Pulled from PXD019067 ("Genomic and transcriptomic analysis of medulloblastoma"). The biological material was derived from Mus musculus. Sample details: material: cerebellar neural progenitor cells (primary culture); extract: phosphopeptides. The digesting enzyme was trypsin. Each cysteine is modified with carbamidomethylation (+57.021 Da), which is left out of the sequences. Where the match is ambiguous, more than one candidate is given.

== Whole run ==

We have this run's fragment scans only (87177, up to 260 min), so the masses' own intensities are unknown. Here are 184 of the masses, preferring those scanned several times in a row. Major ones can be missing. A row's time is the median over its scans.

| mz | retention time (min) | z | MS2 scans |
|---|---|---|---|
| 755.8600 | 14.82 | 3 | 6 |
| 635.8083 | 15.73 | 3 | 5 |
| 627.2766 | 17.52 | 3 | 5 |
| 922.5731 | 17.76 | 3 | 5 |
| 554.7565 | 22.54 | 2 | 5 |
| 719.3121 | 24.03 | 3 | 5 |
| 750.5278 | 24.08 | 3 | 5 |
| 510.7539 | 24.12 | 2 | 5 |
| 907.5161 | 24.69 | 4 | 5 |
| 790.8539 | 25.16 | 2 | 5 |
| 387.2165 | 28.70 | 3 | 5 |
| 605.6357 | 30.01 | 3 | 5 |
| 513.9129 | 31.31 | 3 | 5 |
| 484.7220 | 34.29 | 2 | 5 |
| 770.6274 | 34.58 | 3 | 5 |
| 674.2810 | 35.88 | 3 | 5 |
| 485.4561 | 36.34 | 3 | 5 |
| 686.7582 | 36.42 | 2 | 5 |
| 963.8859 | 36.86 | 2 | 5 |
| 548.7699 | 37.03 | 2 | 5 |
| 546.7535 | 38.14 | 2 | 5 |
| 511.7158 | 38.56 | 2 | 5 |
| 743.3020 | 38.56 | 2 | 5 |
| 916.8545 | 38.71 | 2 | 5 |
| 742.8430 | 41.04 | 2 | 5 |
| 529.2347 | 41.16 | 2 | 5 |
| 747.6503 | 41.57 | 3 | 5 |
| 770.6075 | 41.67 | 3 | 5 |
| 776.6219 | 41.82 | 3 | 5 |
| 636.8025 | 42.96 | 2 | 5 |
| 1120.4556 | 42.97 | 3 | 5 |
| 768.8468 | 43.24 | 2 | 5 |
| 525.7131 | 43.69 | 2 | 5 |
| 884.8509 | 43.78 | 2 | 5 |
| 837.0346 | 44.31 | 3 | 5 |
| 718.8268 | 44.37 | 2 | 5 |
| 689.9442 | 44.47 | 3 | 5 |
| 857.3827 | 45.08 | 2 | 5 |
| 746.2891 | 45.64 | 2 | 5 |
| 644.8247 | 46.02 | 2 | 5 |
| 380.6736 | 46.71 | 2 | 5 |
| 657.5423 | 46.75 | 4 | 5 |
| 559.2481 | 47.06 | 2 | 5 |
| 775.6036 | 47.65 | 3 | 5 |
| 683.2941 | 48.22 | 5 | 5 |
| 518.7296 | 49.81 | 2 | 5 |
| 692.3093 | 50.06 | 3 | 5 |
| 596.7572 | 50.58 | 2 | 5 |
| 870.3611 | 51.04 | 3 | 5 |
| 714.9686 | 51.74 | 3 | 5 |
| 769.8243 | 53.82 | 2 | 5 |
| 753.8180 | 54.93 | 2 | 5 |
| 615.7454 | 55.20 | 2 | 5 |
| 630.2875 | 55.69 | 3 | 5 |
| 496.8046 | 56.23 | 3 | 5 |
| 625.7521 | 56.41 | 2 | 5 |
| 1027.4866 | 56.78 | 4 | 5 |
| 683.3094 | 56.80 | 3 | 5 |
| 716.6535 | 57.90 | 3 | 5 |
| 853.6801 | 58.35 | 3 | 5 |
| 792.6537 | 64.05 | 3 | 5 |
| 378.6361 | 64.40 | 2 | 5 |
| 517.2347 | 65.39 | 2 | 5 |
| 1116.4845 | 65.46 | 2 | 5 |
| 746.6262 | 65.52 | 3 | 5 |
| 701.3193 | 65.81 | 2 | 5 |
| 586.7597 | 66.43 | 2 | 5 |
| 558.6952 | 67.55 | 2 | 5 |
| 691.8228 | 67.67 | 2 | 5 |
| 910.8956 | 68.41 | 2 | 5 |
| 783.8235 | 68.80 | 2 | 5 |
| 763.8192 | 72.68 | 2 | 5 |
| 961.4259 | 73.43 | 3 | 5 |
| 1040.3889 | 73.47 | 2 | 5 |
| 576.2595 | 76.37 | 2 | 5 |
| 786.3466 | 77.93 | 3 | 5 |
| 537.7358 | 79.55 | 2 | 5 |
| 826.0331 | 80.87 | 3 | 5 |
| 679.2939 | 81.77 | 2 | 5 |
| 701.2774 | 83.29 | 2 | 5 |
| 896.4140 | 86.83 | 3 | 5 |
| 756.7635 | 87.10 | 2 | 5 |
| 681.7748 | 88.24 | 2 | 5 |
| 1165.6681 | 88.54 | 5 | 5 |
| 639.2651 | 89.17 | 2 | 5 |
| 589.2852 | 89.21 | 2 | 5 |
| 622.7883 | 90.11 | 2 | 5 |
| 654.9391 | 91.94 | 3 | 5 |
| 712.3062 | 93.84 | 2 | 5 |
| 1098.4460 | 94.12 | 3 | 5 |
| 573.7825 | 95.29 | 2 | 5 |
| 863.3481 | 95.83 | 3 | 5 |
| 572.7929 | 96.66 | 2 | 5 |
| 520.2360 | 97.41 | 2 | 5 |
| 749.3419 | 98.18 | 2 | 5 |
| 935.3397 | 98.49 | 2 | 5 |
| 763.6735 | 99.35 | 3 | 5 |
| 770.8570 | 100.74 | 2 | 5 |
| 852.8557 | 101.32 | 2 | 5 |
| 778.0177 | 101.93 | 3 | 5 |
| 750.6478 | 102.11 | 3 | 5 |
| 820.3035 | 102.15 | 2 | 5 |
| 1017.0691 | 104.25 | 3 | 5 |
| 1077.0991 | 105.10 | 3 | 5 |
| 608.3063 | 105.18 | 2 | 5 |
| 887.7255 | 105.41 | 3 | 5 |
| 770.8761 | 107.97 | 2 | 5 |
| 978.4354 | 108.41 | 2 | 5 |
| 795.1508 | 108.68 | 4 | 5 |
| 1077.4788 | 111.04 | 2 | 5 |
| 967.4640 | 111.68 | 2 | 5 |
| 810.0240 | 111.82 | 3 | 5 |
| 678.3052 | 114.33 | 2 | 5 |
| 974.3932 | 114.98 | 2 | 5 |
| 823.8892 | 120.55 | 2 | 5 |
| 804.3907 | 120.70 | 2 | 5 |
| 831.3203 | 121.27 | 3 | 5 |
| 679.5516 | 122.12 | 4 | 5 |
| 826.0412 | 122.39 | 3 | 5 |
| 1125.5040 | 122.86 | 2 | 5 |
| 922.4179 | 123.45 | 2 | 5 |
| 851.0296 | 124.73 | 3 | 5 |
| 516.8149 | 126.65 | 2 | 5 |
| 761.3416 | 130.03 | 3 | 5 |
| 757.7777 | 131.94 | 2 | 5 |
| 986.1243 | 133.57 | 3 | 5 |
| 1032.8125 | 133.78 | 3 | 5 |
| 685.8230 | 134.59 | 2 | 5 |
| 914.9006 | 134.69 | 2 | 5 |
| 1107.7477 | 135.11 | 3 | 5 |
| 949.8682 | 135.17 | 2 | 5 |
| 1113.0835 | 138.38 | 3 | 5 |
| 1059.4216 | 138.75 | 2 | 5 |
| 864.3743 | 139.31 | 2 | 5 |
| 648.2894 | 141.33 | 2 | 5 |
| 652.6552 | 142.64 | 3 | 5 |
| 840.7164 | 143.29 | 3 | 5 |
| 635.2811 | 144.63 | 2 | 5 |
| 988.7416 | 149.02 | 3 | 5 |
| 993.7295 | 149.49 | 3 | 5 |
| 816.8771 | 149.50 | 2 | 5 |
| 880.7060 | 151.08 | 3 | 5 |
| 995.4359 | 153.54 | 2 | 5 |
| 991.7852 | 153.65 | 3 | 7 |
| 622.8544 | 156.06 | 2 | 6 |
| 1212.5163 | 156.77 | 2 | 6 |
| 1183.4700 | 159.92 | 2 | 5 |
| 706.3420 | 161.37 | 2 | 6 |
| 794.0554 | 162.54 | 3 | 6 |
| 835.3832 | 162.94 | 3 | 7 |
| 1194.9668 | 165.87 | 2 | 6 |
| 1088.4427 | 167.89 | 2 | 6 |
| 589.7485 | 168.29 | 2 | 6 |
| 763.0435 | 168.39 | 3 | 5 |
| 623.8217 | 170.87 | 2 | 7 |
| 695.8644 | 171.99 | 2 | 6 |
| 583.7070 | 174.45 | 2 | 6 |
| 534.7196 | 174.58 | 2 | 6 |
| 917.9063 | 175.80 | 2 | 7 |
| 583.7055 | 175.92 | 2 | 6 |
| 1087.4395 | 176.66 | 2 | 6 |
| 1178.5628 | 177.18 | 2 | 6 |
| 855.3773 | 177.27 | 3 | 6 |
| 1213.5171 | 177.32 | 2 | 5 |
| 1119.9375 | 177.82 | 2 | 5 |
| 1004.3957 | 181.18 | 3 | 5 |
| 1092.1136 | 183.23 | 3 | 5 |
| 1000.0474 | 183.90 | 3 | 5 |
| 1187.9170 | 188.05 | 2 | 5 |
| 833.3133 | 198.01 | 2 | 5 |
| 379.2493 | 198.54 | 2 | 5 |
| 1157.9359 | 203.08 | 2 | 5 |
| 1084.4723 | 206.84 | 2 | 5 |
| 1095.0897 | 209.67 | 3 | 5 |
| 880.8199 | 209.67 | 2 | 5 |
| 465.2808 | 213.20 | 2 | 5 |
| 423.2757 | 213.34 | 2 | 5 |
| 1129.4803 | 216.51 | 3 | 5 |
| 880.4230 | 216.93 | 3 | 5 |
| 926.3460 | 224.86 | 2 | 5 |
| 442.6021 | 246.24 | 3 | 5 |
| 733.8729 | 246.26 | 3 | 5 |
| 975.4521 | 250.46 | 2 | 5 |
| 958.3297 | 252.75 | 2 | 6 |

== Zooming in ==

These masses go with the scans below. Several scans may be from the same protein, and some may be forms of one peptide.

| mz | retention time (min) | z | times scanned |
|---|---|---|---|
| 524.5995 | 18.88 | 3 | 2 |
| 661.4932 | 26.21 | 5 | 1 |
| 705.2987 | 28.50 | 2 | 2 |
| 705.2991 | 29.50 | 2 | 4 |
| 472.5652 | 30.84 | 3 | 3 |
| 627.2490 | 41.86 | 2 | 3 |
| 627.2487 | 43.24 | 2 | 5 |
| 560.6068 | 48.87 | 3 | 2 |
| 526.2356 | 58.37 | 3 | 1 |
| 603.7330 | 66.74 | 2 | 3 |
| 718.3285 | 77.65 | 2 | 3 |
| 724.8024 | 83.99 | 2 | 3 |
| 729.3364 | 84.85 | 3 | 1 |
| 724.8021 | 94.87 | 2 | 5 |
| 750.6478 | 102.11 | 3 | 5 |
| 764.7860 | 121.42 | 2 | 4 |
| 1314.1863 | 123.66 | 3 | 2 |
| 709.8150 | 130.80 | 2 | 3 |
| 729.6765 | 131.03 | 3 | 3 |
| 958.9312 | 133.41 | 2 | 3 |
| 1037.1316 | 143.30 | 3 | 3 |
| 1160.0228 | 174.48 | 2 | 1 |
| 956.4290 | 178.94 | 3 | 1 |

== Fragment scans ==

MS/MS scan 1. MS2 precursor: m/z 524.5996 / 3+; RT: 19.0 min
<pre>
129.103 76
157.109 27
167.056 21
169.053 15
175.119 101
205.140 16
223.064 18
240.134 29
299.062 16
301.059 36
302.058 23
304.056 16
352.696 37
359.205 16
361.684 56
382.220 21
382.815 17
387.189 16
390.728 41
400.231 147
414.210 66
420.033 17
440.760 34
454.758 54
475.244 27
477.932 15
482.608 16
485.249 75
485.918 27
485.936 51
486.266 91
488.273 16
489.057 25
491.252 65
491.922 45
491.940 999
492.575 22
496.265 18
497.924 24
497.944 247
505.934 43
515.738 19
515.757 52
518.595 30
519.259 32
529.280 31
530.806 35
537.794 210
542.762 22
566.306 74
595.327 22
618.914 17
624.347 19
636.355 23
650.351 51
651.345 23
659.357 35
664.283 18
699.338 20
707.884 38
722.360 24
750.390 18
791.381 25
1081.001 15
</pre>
Annotated peaks:
- y1, 175.119
- y3, 400.231
- y5, 664.283
- b3, 414.210
- b5, 624.347
- b6^2, 390.728
- b7^2, 454.758
- b11^2, 699.338
- y1-H2O, 157.109
- y3-H2O, 382.220
- y5-H3PO4, 566.306
- y9-H3PO4^2, 530.806
- y10-H3PO4^2, 595.327
- y11-H3PO4^2, 659.357
- b9-H3PO4^2, 537.794
- b11-H3PO4^2, 650.351
- precursor-H3PO4^3, 491.940
- precursor-H2O^3, 518.595
Likeliest peptide: RQEPLRQPS[+79.9663]PQR (almost certain, 99%)
From: Neuroligin-3 (Nlgn3, Q8BYM5)

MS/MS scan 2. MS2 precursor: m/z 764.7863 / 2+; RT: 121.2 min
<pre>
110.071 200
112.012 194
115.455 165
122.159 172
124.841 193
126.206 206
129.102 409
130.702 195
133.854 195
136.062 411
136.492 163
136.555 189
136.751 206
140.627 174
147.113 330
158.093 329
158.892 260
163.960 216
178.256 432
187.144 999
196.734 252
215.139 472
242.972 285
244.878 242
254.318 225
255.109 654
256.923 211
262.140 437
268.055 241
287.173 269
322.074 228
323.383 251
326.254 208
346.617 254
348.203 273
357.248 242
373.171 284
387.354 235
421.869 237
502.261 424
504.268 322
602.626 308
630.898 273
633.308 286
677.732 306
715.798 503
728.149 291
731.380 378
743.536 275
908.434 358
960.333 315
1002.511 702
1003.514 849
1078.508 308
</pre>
Annotated peaks:
- y1, 147.113
- y2, 262.140
- y4, 504.268
- y5, 633.308
- y7, 908.434
- y1-H2O, 129.102
- y3-H2O, 373.171
- y9-H3PO4, 1078.508
- b3-H3PO4, 255.109
- a2, 158.093
- precursor-H3PO4^2, 715.798
Likeliest peptide: NAS[+79.9663]T[+79.9663]SFQELEDK (about even, 50%); alternatively NAS[+79.9663]TS[+79.9663]FQELEDK (about even, 45%)
The site of the modification is ambiguous.
From: DnaJ homolog subfamily C member 2 (Dnajc2, P54103)

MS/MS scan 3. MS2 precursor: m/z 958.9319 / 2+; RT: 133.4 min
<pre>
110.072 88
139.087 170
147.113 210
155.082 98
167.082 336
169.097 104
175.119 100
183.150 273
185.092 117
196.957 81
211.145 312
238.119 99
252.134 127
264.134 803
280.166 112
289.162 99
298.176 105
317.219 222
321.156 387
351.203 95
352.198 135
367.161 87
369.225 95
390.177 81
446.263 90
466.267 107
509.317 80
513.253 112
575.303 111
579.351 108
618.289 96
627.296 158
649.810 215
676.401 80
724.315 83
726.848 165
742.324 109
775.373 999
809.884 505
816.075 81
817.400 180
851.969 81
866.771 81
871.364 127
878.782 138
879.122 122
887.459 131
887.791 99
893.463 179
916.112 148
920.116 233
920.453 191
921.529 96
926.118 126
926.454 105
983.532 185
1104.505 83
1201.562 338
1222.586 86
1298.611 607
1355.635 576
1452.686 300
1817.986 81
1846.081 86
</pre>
Annotated peaks:
- y1, 147.113
- y3, 317.219
- y4, 446.263
- y5, 575.303
- y10, 1104.505
- y11, 1201.562
- y12, 1298.611
- y12^2, 649.810
- y13, 1355.635
- y14, 1452.686
- y14^2, 726.848
- y15^2, 775.373
- y16-H3PO4^2, 809.884
- int. PPG, 252.134
- int. PPGD, 367.161
Likeliest peptide: ISS[+79.9663]PPGPPGDLEDEEGLK (highly likely, 95%); alternatively IS[+79.9663]SPPGPPGDLEDEEGLK (less likely, 5%)
The site of the modification is ambiguous.
From: GRB10-interacting GYF protein 1 (Gigyf1, Q99MR1)

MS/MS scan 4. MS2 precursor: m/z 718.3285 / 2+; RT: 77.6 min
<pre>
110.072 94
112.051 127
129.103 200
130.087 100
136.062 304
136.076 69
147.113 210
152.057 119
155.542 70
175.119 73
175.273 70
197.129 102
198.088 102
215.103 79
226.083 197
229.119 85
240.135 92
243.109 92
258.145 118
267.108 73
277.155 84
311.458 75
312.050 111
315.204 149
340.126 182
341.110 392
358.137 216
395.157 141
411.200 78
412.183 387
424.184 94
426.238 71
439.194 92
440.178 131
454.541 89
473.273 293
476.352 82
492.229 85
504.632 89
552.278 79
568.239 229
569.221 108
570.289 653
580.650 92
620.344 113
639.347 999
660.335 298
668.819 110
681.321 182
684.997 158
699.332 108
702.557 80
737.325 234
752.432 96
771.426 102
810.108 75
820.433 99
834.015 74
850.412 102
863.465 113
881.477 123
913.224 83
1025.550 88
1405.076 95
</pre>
Annotated peaks:
- y1, 147.113
- y4, 473.273
- y6, 737.325
- y7, 850.412
- b2, 243.109
- b3, 358.137
- b6, 699.332
- y1-H2O, 129.103
- y1-NH3, 130.087
- y2-NH3, 258.145
- y6-H3PO4, 639.347
- y7-H3PO4, 752.432
- y8-H3PO4, 881.477
- b2-NH3, 226.083
- b3-H2O, 340.126
- b3-NH3, 341.110
- b4-H2O, 439.194
- b4-NH3, 440.178
- b5-H2O, 568.239
- b5-NH3, 569.221
- b6-H2O, 681.321
- int. DV, 215.103
- int. VE, 229.119
Likeliest peptide: QNDVEIPS[+79.9663]PTQK (almost certain, 99%)
From: Phosphodiesterase (Pde4b, Q8VBU5)

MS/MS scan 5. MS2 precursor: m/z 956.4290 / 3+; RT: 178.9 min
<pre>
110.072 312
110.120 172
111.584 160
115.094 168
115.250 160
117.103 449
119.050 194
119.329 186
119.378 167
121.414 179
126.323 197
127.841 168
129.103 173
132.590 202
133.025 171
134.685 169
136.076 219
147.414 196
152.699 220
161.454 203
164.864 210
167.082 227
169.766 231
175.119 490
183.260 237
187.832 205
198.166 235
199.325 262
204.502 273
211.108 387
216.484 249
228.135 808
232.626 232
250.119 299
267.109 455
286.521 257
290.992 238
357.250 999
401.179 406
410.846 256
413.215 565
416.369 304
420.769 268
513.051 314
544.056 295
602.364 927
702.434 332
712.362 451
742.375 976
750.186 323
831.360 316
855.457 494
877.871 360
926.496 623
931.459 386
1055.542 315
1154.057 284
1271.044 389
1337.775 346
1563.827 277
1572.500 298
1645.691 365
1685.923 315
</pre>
Annotated peaks:
- y3, 357.250
- y8, 931.459
- b3, 401.179
- b6, 742.375
- b7, 855.457
- b8, 926.496
- b9, 1055.542
- y1-H2O, 129.103
Likeliest peptide: REDLLDLAES[+79.9663]PNASDTECGDEIPLK (highly likely, 85%); alternatively something unlisted (less likely, 15%)
From: GRAM domain-containing protein 4 (Gramd4, Q8CB44)

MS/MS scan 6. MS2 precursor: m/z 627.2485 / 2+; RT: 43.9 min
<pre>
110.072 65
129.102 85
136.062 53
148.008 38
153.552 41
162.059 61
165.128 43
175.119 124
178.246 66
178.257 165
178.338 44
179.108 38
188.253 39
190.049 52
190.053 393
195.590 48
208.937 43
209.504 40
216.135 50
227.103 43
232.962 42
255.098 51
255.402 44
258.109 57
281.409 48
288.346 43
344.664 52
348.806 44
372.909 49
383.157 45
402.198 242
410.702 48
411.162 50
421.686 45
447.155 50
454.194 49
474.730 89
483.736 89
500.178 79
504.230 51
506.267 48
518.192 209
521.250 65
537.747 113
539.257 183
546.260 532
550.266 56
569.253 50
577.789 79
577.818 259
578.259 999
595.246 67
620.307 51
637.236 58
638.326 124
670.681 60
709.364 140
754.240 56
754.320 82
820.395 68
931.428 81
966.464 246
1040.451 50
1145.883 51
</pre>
Annotated peaks:
- y4, 500.178
- y5, 637.236
- b1, 190.053
- b3, 447.155
- b4, 518.192
- b6, 754.320
- y1-H2O, 129.102
- y2-H3PO4, 216.135
- y4-H3PO4, 402.198
- y5-H3PO4, 539.257
- y6-H3PO4, 638.326
- y7-H3PO4, 709.364
- y9-H3PO4, 966.464
- y9-H3PO4^2, 483.736
- b2-CH4SO, 255.098
- b3-CH4SO, 383.157
- b4-CH4SO, 454.194
- a1, 162.059
- precursor-H3PO4^2, 578.259
- precursor-CH4SO^2, 595.246
- int. EQ, 258.109
- Imm-H, 110.072
Likeliest peptide: [+42.0106]-M[+15.9949]EQAVHGES[+79.9663]K (almost certain, 99%)
From: Sterol-4-alpha-carboxylate 3-dehydrogenase, decarboxylating (Nsdhl, Q9R1J0)

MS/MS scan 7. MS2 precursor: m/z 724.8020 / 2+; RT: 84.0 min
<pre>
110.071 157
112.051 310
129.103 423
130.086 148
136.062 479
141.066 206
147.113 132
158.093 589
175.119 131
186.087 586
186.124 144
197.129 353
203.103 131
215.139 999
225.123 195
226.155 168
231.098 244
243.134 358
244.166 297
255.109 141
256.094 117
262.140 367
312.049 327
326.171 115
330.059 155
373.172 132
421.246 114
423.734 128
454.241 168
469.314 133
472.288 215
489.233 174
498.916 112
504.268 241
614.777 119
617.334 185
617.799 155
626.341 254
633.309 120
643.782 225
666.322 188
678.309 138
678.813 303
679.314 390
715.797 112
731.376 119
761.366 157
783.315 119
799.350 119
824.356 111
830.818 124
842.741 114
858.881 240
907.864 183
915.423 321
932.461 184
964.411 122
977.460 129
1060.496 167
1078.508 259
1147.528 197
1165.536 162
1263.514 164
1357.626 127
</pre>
Annotated peaks:
- y1, 147.113
- y2, 262.140
- y4, 504.268
- y5, 633.309
- y6, 761.366
- y10, 1263.514
- b2, 186.087
- y1-H2O, 129.103
- y1-NH3, 130.086
- y3-H2O, 373.172
- y8-H3PO4, 977.460
- y8-H3PO4^2, 489.233
- y9-H3PO4, 1078.508
- y10-H3PO4, 1165.536
- b3-H2O, 255.109
- b3-NH3, 256.094
- a2, 158.093
- precursor-H2O^2, 715.797
Likeliest peptide: NASTS[+79.9663]FQELEDK (almost certain, 98%)
From: DnaJ homolog subfamily C member 2 (Dnajc2, P54103)

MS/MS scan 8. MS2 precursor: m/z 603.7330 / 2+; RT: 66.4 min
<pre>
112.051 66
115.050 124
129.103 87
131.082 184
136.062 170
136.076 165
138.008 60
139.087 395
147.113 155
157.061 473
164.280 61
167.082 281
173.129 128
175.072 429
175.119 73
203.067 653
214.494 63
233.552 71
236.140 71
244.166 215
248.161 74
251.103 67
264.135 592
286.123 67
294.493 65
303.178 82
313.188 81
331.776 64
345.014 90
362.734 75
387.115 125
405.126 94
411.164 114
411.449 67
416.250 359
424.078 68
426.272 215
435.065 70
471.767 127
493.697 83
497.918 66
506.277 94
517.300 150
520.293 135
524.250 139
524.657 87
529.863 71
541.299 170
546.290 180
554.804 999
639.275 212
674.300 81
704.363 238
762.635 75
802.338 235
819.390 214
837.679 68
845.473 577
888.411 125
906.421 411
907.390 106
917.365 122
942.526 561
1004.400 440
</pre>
Annotated peaks:
- y1, 147.113
- y2, 244.166
- y3, 411.164
- y4, 524.250
- y5, 639.275
- y6, 802.338
- y7, 917.365
- y8, 1004.400
- b2, 203.067
- b4, 405.126
- y1-H2O, 129.103
- y3-H3PO4, 313.188
- y4-H3PO4, 426.272
- y5-H3PO4, 541.299
- y6-H3PO4, 704.363
- y7-H3PO4, 819.390
- y8-H3PO4, 906.421
- y8-H2O^2, 493.697
- b4-H2O, 387.115
- a2, 175.072
- Imm-Y, 136.076
Likeliest peptide: SDSDYDLS[+79.9663]PK (almost certain, 99%)
From: Phosphodiesterase (Pde4b, Q8VBU5)

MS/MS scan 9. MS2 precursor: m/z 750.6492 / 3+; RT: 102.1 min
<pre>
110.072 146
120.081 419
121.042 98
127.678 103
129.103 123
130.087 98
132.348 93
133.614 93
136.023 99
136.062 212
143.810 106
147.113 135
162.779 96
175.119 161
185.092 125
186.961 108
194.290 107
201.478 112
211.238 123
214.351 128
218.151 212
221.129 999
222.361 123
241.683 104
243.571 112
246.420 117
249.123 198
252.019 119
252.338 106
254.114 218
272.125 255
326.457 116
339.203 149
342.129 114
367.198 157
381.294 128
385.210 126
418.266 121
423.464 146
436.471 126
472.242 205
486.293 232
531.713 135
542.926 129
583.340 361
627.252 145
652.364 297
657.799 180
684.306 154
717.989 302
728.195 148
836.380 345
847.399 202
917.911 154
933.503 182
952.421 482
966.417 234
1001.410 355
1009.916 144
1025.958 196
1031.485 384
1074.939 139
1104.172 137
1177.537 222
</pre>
Annotated peaks:
- y1, 147.113
- y2, 218.151
- y4, 418.266
- y12, 1177.537
- y13^2, 657.799
- y16^2, 836.380
- y17^2, 917.911
- y18^2, 1001.410
- y19^2, 1074.939
- b2, 249.123
- y1-H2O, 129.103
- y1-NH3, 130.087
- y18-H3PO4^2, 952.421
- y19-H3PO4^2, 1025.958
- a2, 221.129
- precursor-H3PO4^3, 717.989
- Imm-H, 110.072
- Imm-F, 120.081
Likeliest peptide: TFS[+79.9663]YDEIHGQDSGAEDSIAK (highly likely, 85%); alternatively something unlisted (less likely, 15%)
From: Chromosome-associated kinesin KIF4 (Kif4, P33174)

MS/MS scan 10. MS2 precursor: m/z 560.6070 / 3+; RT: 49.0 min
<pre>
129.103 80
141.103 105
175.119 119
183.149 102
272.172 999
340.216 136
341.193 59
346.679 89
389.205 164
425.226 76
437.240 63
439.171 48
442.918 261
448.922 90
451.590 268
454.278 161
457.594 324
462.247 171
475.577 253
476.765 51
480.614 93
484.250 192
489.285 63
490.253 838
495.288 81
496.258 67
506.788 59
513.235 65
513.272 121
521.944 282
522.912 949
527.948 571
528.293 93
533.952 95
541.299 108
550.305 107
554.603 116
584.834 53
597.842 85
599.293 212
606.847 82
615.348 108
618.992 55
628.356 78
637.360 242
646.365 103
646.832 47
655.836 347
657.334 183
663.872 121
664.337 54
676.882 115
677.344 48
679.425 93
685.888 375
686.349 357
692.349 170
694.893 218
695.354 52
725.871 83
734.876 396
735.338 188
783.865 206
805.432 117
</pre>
Annotated peaks:
- y1, 175.119
- y2, 272.172
- y3, 439.171
- y6^2, 389.205
- y12^2, 735.338
- y13^2, 783.865
- y13^3, 522.912
- y3-H3PO4, 341.193
- y4-H3PO4, 454.278
- y6-H3PO4, 679.425
- y6-H3PO4^2, 340.216
- y12-H3PO4^2, 686.349
- y13-H3PO4^2, 734.876
- b8-H3PO4, 805.432
- b12-H3PO4^2, 655.836
- a2, 183.149
- precursor-H3PO4^3, 527.948
- precursor-H2O^3, 554.603
- int. PGNR, 425.226
Likeliest peptide: LPGNRPTS[+79.9663]PKIS[+79.9663]PR (highly likely, 95%); alternatively LPGNRPT[+79.9663]SPKIS[+79.9663]PR (less likely, 5%)
The site of the modification is ambiguous.
From: Phosphodiesterase (Pde4b, Q8VBU5)

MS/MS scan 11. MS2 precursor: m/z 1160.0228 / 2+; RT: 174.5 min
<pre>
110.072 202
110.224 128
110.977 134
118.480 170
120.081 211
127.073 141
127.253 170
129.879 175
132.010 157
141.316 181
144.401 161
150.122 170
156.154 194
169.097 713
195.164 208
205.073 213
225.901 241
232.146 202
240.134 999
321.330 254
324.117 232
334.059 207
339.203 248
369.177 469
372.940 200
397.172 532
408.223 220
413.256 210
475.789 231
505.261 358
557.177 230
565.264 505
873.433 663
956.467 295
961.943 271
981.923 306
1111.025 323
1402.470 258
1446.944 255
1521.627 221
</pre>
Annotated peaks:
- y5, 505.261
- y9, 873.433
- y20^2, 961.943
- b4, 397.172
- b6, 565.264
- y10-H3PO4, 956.467
- a4, 369.177
- int. PAA, 240.134
- int. VPAA, 339.203
Likeliest peptide: [-17.0265]-QADVPAAVTDAAATT[+79.9663]PAAEDAATK (about even, 55%); alternatively something unlisted (about even, 45%)
From: Neuromodulin (Gap43, P06837), if the peptide is right

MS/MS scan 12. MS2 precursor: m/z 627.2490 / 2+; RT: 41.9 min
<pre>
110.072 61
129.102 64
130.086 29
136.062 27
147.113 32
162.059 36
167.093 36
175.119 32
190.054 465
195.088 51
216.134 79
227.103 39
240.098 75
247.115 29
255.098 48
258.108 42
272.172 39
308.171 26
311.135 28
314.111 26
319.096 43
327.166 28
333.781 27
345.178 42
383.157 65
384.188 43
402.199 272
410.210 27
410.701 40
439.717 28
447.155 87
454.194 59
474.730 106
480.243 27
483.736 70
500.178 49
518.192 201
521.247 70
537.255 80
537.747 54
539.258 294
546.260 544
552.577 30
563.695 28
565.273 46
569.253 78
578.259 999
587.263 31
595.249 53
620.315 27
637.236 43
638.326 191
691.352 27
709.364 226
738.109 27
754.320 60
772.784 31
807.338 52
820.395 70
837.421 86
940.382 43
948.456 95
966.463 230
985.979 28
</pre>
Same precursor as scan 6, but 2 min earlier. The peaks in common include scan 6's b1, b3, b4, b6, y4 and y5.
Annotated peaks:
- y1, 147.113
- y2, 314.111
- y4, 500.178
- y5, 637.236
- y7, 807.338
- b1, 190.054
- b2, 319.096
- b3, 447.155
- b4, 518.192
- b6, 754.320
- b8, 940.382
- y1-H2O, 129.102
- y1-NH3, 130.086
- y2-H3PO4, 216.134
- y3-H3PO4, 345.178
- y4-H3PO4, 402.199
- y5-H3PO4, 539.258
- y6-H3PO4, 638.326
- y7-H3PO4, 709.364
- y8-H3PO4, 837.421
- y9-H3PO4, 966.463
- y9-H3PO4^2, 483.736
- b2-CH4SO, 255.098
- b3-CH4SO, 383.157
- b4-CH4SO, 454.194
- a1, 162.059
- precursor-H3PO4^2, 578.259
- precursor-CH4SO^2, 595.249
- int. HG-CO, 167.093
- int. HG, 195.088
- int. EQ-H2O, 240.098
- int. EQ, 258.108
- int. AVH, 308.171
- Imm-H, 110.072
Likeliest peptide: [+42.0106]-M[+15.9949]EQAVHGES[+79.9663]K (almost certain, 99%)
From: Sterol-4-alpha-carboxylate 3-dehydrogenase, decarboxylating (Nsdhl, Q9R1J0)

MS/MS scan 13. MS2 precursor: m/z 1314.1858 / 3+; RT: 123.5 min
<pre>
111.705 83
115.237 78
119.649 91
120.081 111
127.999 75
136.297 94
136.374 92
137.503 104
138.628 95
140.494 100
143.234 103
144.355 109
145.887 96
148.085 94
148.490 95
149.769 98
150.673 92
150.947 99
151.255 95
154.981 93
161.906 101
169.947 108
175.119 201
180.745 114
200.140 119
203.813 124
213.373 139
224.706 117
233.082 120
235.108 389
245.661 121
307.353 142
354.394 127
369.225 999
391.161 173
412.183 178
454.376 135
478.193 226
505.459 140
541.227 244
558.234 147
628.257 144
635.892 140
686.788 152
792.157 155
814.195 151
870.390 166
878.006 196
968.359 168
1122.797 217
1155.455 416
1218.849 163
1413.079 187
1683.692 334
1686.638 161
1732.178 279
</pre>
Annotated peaks:
- y1, 175.119
- y3, 369.225
- y8, 968.359
- y30^2, 1732.178
- b3, 391.161
- b4, 478.193
- y8-H3PO4, 870.390
- y25-H3PO4^2, 1413.079
- a2, 235.108
- int. PGEQ, 412.183
- int. PGEQE, 541.227
- Imm-F, 120.081
Likeliest peptide: DFQSPGEQEPLSSEENYHSSCFSQSDSQCGS[+79.9663]PPR (about even, 55%); alternatively DFQSPGEQEPLSSEENYHSSCFSQSDS[+79.9663]QCGSPPR (less likely, 5%); alternatively something unlisted (about even, 40%)
The site of the modification is ambiguous.
From: Rho GTPase-activating protein 12 (Arhgap12, Q8C0D4), if the peptide is right

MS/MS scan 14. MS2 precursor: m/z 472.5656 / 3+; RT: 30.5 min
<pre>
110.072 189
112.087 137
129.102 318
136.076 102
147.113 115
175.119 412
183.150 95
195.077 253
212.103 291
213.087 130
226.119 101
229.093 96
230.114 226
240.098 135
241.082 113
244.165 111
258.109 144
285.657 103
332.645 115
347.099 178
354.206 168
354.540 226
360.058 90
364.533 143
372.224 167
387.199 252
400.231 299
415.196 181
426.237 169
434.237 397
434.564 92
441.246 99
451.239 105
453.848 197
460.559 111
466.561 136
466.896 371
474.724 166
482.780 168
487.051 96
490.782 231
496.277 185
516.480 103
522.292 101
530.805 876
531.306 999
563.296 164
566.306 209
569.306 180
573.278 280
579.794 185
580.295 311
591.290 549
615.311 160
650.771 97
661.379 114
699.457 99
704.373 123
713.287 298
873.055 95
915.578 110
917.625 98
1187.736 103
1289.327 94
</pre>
Compared with scan 1, the neutral mass is about 156.10 Da lighter. Shared peaks include that scan's y1 and y3. Shifted by that mass: scan 1's b3 to 258.109 (b2 here).
Annotated peaks:
- y1, 175.119
- y3, 400.231
- y5^2, 332.645
- y7^2, 474.724
- y9^2, 579.794
- b2, 258.109
- y5-H3PO4, 566.306
- y9-H3PO4^2, 530.805
- b2-H2O, 240.098
- b2-NH3, 241.082
- a2, 230.114
- precursor-H2O^3, 466.561
- Imm-R-NH3, 112.087
- y9-H3PO4^2 isotope, 531.306
Likeliest peptide: QEPLRQPS[+79.9663]PQR (more likely than not, 80%); alternatively something unlisted (less likely, 20%)
From: Neuroligin-3 (Nlgn3, Q8BYM5), if the peptide is right

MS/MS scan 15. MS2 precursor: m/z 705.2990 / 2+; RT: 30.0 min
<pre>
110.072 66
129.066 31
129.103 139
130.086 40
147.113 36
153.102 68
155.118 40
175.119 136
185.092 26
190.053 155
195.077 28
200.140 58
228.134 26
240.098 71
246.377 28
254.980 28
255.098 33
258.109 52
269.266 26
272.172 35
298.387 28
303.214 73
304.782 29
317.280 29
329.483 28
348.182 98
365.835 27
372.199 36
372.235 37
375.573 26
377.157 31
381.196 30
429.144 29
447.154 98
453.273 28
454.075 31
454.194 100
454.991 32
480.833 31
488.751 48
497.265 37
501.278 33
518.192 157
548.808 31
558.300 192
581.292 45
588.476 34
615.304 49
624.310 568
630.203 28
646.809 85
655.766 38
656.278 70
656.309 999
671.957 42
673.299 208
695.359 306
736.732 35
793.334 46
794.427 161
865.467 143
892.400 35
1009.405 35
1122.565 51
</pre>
Compared with scan 12, this peptide measures about 156.10 Da heavier. Recurring here: that scan's b1, b3 and b4. Moved by the same mass: scan 12's y1 to 303.214 (y2 here), y4 to 656.278 (y5 here), y5 to 793.334 (y6 here).
Annotated peaks:
- y1, 175.119
- y2, 303.214
- y5, 656.278
- y6, 793.334
- y7, 892.400
- b1, 190.053
- b3, 447.154
- b4, 518.192
- y3-H3PO4, 372.235
- y4-H3PO4, 501.278
- y5-H3PO4, 558.300
- y6-H3PO4, 695.359
- y6-H3PO4^2, 348.182
- y7-H3PO4, 794.427
- y8-H3PO4, 865.467
- y9-H3PO4^2, 497.265
- y10-H3PO4, 1122.565
- b2-CH4SO, 255.098
- b3-H2O, 429.144
- b4-CH4SO, 454.194
- b9-H3PO4, 1009.405
- precursor-H3PO4^2, 656.309
- precursor-CH4SO^2, 673.299
- int. EQ-H2O, 240.098
- int. EQ, 258.109
- Imm-H, 110.072
Likeliest peptide: [+42.0106]-M[+15.9949]EQAVHGES[+79.9663]KR (almost certain, 99%)
From: Sterol-4-alpha-carboxylate 3-dehydrogenase, decarboxylating (Nsdhl, Q9R1J0)

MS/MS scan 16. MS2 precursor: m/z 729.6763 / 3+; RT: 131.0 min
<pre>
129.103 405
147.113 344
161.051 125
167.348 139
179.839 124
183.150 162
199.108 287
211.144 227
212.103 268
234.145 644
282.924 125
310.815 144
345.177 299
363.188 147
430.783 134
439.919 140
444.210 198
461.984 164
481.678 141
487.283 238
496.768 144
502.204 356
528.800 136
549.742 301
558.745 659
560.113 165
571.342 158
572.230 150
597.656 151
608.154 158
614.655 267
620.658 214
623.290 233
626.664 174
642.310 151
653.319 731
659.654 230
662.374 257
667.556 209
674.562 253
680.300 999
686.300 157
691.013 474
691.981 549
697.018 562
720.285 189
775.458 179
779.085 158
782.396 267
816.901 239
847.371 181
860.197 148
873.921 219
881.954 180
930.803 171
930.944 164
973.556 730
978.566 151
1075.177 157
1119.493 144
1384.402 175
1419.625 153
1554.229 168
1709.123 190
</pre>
Annotated peaks:
- y1, 147.113
- y2, 234.145
- y3, 363.188
- y6, 662.374
- y7, 775.458
- y9, 973.556
- y9^2, 487.283
- y18^3, 691.981
- b2, 211.144
- y1-H2O, 129.103
- y3-H2O, 345.177
- y10-H3PO4^2, 528.800
- y14-H3PO4^2, 782.396
- b10-H3PO4^2, 558.745
- b15-H2O^2, 847.371
- a2, 183.150
- precursor-H3PO4^3, 697.018
Likeliest peptide: LPNNSS[+79.9663]RPST[+79.9663]PTISVLESK (about even, 50%); alternatively LPNNSSRPS[+79.9663]T[+79.9663]PTISVLESK (less likely, 35%); alternatively LPNNS[+79.9663]SRPST[+79.9663]PTISVLESK (less likely, 10%); alternatively LPNNSS[+79.9663]RPS[+79.9663]TPTISVLESK (less likely, 5%)
The site of the modification is ambiguous.
From: Histone-lysine N-methyltransferase EZH2 (Ezh2, Q61188)

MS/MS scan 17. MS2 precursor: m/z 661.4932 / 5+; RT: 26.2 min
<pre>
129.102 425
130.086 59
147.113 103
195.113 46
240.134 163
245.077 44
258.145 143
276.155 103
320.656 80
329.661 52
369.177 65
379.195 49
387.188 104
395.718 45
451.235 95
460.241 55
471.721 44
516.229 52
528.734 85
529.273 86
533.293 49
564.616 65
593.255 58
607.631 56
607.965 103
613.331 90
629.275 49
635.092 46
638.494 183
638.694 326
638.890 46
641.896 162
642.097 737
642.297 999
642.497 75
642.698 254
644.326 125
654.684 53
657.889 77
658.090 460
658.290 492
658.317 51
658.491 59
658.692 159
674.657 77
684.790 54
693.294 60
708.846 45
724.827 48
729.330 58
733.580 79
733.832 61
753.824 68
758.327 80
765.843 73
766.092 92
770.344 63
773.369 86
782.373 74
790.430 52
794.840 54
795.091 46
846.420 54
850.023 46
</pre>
Annotated peaks:
- y1, 147.113
- y2, 276.155
- b9^2, 528.734
- y1-H2O, 129.102
- y1-NH3, 130.086
- y2-H2O, 258.145
- precursor-H3PO4^5, 641.896
- precursor-H2O^5, 657.889
- precursor-NH3^5, 658.090
- precursor-NH3^5 isotope, 658.290
- precursor-NH3^5 2nd isotope, 658.491
- precursor-NH3^5 3rd isotope, 658.692
Likeliest peptide: QPKPGHS[+79.9663]PFQIM[+15.9949]DNY[+79.9663]PENWNTRLTEK (less likely, 20%); alternatively QPKPGHS[+79.9663]PFQIM[+15.9949]DNYPENWNTRLT[+79.9663]EK (less likely, 15%); alternatively QPKPGHS[+79.9663]PFQIM[+15.9949]DNYPENWNT[+79.9663]RLTEK (less likely, 15%); alternatively something unlisted (about even, 50%)
The site of the modification is ambiguous.
From: Uncharacterized protein (4632433K11Rik, Q9D656), if the peptide is right

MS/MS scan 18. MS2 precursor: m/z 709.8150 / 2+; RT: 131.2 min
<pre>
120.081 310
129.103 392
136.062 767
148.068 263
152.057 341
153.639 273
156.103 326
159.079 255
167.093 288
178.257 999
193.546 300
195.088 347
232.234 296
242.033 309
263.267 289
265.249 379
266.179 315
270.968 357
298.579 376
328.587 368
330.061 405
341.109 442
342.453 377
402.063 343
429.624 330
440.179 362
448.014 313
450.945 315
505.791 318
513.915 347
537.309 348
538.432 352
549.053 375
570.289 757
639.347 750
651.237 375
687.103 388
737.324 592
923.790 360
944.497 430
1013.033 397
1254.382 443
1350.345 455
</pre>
Annotated peaks:
- y6, 737.324
- b3, 341.109
- b4, 440.179
- y1-H2O, 129.103
- y6-H3PO4, 639.347
Likeliest peptide: [-17.0265]-QNDVEIPS[+79.9663]PTQK (about even, 50%); alternatively [-17.0265]-QNDVEIPSPT[+79.9663]QK (about even, 40%)
The site of the modification is ambiguous.
From: Phosphodiesterase (Pde4b, Q8VBU5)

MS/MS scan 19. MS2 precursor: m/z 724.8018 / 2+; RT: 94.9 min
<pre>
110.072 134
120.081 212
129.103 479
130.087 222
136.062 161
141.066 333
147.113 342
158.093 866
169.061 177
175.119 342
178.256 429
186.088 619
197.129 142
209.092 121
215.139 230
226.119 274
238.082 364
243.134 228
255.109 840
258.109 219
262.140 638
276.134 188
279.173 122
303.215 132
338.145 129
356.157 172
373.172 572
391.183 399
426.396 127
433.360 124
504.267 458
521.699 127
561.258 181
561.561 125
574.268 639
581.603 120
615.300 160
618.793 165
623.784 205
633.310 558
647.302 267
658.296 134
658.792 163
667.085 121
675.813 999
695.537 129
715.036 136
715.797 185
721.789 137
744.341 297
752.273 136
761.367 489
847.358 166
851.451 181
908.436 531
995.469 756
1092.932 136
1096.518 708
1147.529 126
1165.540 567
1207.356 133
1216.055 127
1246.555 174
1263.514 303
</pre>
The same precursor as scan 7, but 11 min later. A modification may sit on another residue here, which would move the fragments between the two sites. Shared peaks include that scan's b2, y1, y2, y4, y5, y6 and y10.
Annotated peaks:
- y1, 147.113
- y2, 262.140
- y3, 391.183
- y4, 504.267
- y5, 633.310
- y6, 761.367
- y7, 908.436
- y8, 995.469
- y9, 1096.518
- y10, 1263.514
- b2, 186.088
- y1-H2O, 129.103
- y1-NH3, 130.087
- y3-H2O, 373.172
- y5-H2O, 615.300
- y6-NH3, 744.341
- y10-H3PO4, 1165.540
- y11-H3PO4^2, 618.793
- b2-NH3, 169.061
- b3-H3PO4, 255.109
- b4-H3PO4, 356.157
- b8-H3PO4, 847.358
- a2, 158.093
- precursor-H3PO4^2, 675.813
- precursor-H2O^2, 715.797
- int. EL-CO, 215.139
- int. EL, 243.134
- int. QE, 258.109
- int. FQ, 276.134
- Imm-F, 120.081
Likeliest peptide: NAS[+79.9663]TSFQELEDK (almost certain, 99%)
From: DnaJ homolog subfamily C member 2 (Dnajc2, P54103)

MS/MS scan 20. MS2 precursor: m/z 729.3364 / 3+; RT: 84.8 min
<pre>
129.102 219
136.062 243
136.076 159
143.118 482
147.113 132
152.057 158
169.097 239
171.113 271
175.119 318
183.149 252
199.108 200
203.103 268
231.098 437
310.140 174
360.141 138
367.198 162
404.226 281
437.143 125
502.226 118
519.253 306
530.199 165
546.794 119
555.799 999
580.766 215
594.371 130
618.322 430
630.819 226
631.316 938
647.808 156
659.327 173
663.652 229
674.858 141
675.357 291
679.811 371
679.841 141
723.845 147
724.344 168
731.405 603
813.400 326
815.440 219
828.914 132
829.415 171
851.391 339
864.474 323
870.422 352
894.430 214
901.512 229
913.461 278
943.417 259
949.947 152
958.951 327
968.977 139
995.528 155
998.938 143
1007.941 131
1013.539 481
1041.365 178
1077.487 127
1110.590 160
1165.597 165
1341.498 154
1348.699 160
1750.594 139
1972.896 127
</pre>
Annotated peaks:
- y1, 175.119
- y6, 631.316
- y8, 815.440
- y10, 1013.539
- y11, 1110.590
- y11^2, 555.799
- y10-H2O, 995.528
- y11-H2O^2, 546.794
- int. PPTA, 367.198
Likeliest peptide: QSSHSDLGPS[+79.9663]PPTALPSSANR (less likely, 25%); alternatively QSSHS[+79.9663]DLGPSPPTALPSSANR (less likely, 25%); alternatively QS[+79.9663]SHSDLGPSPPTALPSSANR (less likely, 20%); alternatively QSS[+79.9663]HSDLGPSPPTALPSSANR (less likely, 20%)
The site of the modification is ambiguous.
From: Cortactin-binding protein 2 (Cttnbp2, B9EJA2)
Looks chimeric with: AVETEDNRSS[+79.9663]DGILVDASAR, 3+, precursor 729.00. Ions: b2 171.113, y4 404.226, y5 519.253, y6 618.322, y7 731.405, y9 901.512, b12 1341.498

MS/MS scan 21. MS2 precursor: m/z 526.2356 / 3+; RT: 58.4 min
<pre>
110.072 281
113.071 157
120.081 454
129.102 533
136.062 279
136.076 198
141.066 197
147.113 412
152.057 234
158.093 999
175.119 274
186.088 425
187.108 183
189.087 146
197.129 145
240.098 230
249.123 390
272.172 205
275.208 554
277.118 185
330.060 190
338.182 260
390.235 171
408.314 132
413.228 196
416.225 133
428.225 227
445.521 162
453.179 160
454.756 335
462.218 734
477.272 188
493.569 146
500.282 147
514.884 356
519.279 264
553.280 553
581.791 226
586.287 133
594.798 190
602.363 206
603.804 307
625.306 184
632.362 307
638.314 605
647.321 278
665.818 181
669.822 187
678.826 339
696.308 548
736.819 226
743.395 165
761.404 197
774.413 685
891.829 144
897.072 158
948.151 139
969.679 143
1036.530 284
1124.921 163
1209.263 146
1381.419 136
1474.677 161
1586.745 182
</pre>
Relative to scan 7, the neutral mass is about 128.10 Da heavier. The peaks in common include that scan's b2 and y1. Shifted by that mass: that scan's y2 to 390.235 (y3 here), y4 to 632.362 (y5 here), y5 to 761.404 (y6 here).
Annotated peaks:
- y1, 147.113
- y2, 275.208
- y3, 390.235
- y4, 519.279
- y5, 632.362
- y6, 761.404
- y8, 1036.530
- y11^2, 696.308
- b2, 186.088
- y1-H2O, 129.102
- y3-NH3^2, 187.108
- y6-H2O, 743.395
- y9-H3PO4^2, 553.280
- y10-H3PO4^2, 603.804
- y11-H3PO4^2, 647.321
- a2, 158.093
- Imm-F, 120.081
Likeliest peptide: NASTS[+79.9663]FQELEDKK (highly likely, 95%)
From: DnaJ homolog subfamily C member 2 (Dnajc2, P54103)

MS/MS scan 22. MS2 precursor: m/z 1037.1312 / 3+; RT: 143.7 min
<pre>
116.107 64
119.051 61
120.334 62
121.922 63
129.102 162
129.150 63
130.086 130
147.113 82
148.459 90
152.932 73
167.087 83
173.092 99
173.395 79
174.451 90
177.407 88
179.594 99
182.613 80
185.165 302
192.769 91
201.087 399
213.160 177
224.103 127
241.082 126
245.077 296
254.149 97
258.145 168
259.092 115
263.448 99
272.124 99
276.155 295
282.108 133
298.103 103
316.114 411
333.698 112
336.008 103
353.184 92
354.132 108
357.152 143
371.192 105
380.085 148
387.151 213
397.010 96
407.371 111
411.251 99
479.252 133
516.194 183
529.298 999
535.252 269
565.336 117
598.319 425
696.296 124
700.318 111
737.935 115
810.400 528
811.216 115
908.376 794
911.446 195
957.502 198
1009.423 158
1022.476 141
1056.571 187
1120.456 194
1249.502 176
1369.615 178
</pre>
Annotated peaks:
- y1, 147.113
- y2, 276.155
- y5, 529.298
- y6, 696.296
- y8, 908.376
- y9, 1009.423
- b2, 213.160
- b9, 957.502
- b10, 1056.571
- y1-H2O, 129.102
- y1-NH3, 130.086
- y2-H2O, 258.145
- y6-H3PO4, 598.319
- y8-H3PO4, 810.400
- y9-H3PO4, 911.446
- y10-H2O, 1120.456
- y11-H2O, 1249.502
- y13-H3PO4, 1369.615
- a2, 185.165
- int. AE-CO, 173.092
- int. AE, 201.087
- int. EE-H2O, 241.082
- int. DE, 245.077
- int. PGV, 254.149
- int. EE, 259.092
- int. AEA, 272.124
- int. EAD-H2O, 298.103
- int. EAD, 316.114
- int. NNQ, 357.152
- int. VAEA, 371.192
- int. PDS[+79.9663], 380.085
- int. AEAD, 387.151
Likeliest peptide: VLSSTINNQVAEADEAAEEETPDS[+79.9663]PGVEK (highly likely, 90%)
From: Rho GTPase-activating protein 12 (Arhgap12, Q8C0D4)

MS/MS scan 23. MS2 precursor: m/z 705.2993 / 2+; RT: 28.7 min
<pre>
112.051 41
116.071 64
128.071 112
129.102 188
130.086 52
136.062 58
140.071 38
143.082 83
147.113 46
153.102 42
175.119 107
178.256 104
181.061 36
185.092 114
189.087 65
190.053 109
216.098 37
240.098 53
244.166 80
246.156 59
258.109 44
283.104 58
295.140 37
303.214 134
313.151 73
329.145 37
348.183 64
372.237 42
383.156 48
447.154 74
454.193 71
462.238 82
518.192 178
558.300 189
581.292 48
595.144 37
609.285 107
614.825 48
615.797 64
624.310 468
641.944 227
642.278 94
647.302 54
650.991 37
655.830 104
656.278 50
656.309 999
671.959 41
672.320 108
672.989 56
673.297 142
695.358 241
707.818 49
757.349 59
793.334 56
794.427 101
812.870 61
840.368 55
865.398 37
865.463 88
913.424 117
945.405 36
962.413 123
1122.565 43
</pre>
Same precursor as scan 15. The peaks in common include that scan's b1, b3, b4, y1, y2, y5 and y6.
Annotated peaks:
- y1, 175.119
- y2, 303.214
- y5, 656.278
- y6, 793.334
- b1, 190.053
- b3, 447.154
- b4, 518.192
- y3-H3PO4, 372.237
- y5-H3PO4, 558.300
- y6-H3PO4, 695.358
- y6-H3PO4^2, 348.183
- y7-H3PO4, 794.427
- y8-H3PO4, 865.463
- y10-H3PO4, 1122.565
- b3-CH4SO, 383.156
- b4-CH4SO, 454.193
- precursor-H3PO4^2, 656.309
- precursor-CH4SO^2, 673.297
- int. EQA, 329.145
Likeliest peptide: [+42.0106]-M[+15.9949]EQAVHGES[+79.9663]KR (almost certain, 99%)
From: Sterol-4-alpha-carboxylate 3-dehydrogenase, decarboxylating (Nsdhl, Q9R1J0)

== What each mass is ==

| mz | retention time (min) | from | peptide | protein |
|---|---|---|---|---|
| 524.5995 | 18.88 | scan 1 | RQEPLRQPS[+79.9663]PQR | Nlgn3 |
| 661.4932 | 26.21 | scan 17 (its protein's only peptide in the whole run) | QPKPGHS[+79.9663]PFQIM[+15.9949]DNY[+79.9663]PENWNTRLTEK (only a guess) | Uncharacterized protein (Q9D656), if the peptide is right (rests on one peptide) |
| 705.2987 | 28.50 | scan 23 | [+42.0106]-M[+15.9949]EQAVHGES[+79.9663]KR | Nsdhl |
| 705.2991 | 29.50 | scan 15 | [+42.0106]-M[+15.9949]EQAVHGES[+79.9663]KR | Nsdhl |
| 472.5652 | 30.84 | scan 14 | QEPLRQPS[+79.9663]PQR (uncertain) | Nlgn3, if the peptide is right |
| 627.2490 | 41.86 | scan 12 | [+42.0106]-M[+15.9949]EQAVHGES[+79.9663]K | Nsdhl |
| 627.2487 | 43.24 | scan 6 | [+42.0106]-M[+15.9949]EQAVHGES[+79.9663]K | Nsdhl |
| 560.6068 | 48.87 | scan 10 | LPGNRPTS[+79.9663]PKIS[+79.9663]PR (site uncertain) | Pde4b |
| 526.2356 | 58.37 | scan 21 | NASTS[+79.9663]FQELEDKK | Dnajc2 |
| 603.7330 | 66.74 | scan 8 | SDSDYDLS[+79.9663]PK | Pde4b |
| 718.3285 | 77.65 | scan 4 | QNDVEIPS[+79.9663]PTQK | Pde4b |
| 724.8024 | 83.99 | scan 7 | NASTS[+79.9663]FQELEDK | Dnajc2 |
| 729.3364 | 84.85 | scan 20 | QSSHSDLGPS[+79.9663]PPTALPSSANR (site uncertain) | Cttnbp2 |
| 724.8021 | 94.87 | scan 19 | NAS[+79.9663]TSFQELEDK | Dnajc2 |
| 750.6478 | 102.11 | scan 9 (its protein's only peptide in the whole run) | TFS[+79.9663]YDEIHGQDSGAEDSIAK | Kif4 (rests on one peptide) |
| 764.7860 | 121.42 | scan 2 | NAS[+79.9663]T[+79.9663]SFQELEDK (site uncertain) | Dnajc2 |
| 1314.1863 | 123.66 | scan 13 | DFQSPGEQEPLSSEENYHSSCFSQSDSQCGS[+79.9663]PPR (uncertain) | Arhgap12, if the peptide is right |
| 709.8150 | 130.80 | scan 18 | [-17.0265]-QNDVEIPS[+79.9663]PTQK (site uncertain) | Pde4b |
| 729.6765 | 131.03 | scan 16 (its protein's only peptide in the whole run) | LPNNSS[+79.9663]RPST[+79.9663]PTISVLESK (site uncertain) | Ezh2 (rests on one peptide) |
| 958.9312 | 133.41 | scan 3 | ISS[+79.9663]PPGPPGDLEDEEGLK (site uncertain) | Gigyf1 |
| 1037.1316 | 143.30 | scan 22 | VLSSTINNQVAEADEAAEEETPDS[+79.9663]PGVEK | Arhgap12 |
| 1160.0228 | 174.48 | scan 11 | [-17.0265]-QADVPAAVTDAAATT[+79.9663]PAAEDAATK (uncertain) | Gap43, if the peptide is right |
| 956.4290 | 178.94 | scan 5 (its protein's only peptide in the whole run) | REDLLDLAES[+79.9663]PNASDTECGDEIPLK | Gramd4 (rests on one peptide) |

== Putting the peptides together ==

- Scans 2, 7, 19 and 21: 2 peptides of DnaJ homolog subfamily C member 2 (Dnajc2, P54103). These scans cover residues 45-57 of its 621 residues.
- Scans 4, 8, 10 and 18: 3 peptides of Phosphodiesterase (Pde4b, Q8VBU5). These scans cover residues 35-48, 123-132 and 268-279 of its 721 residues.
- Scans 6, 12, 15 and 23: 2 peptides of Sterol-4-alpha-carboxylate 3-dehydrogenase, decarboxylating (Nsdhl, Q9R1J0). These scans cover residues 1-11 of its 362 residues.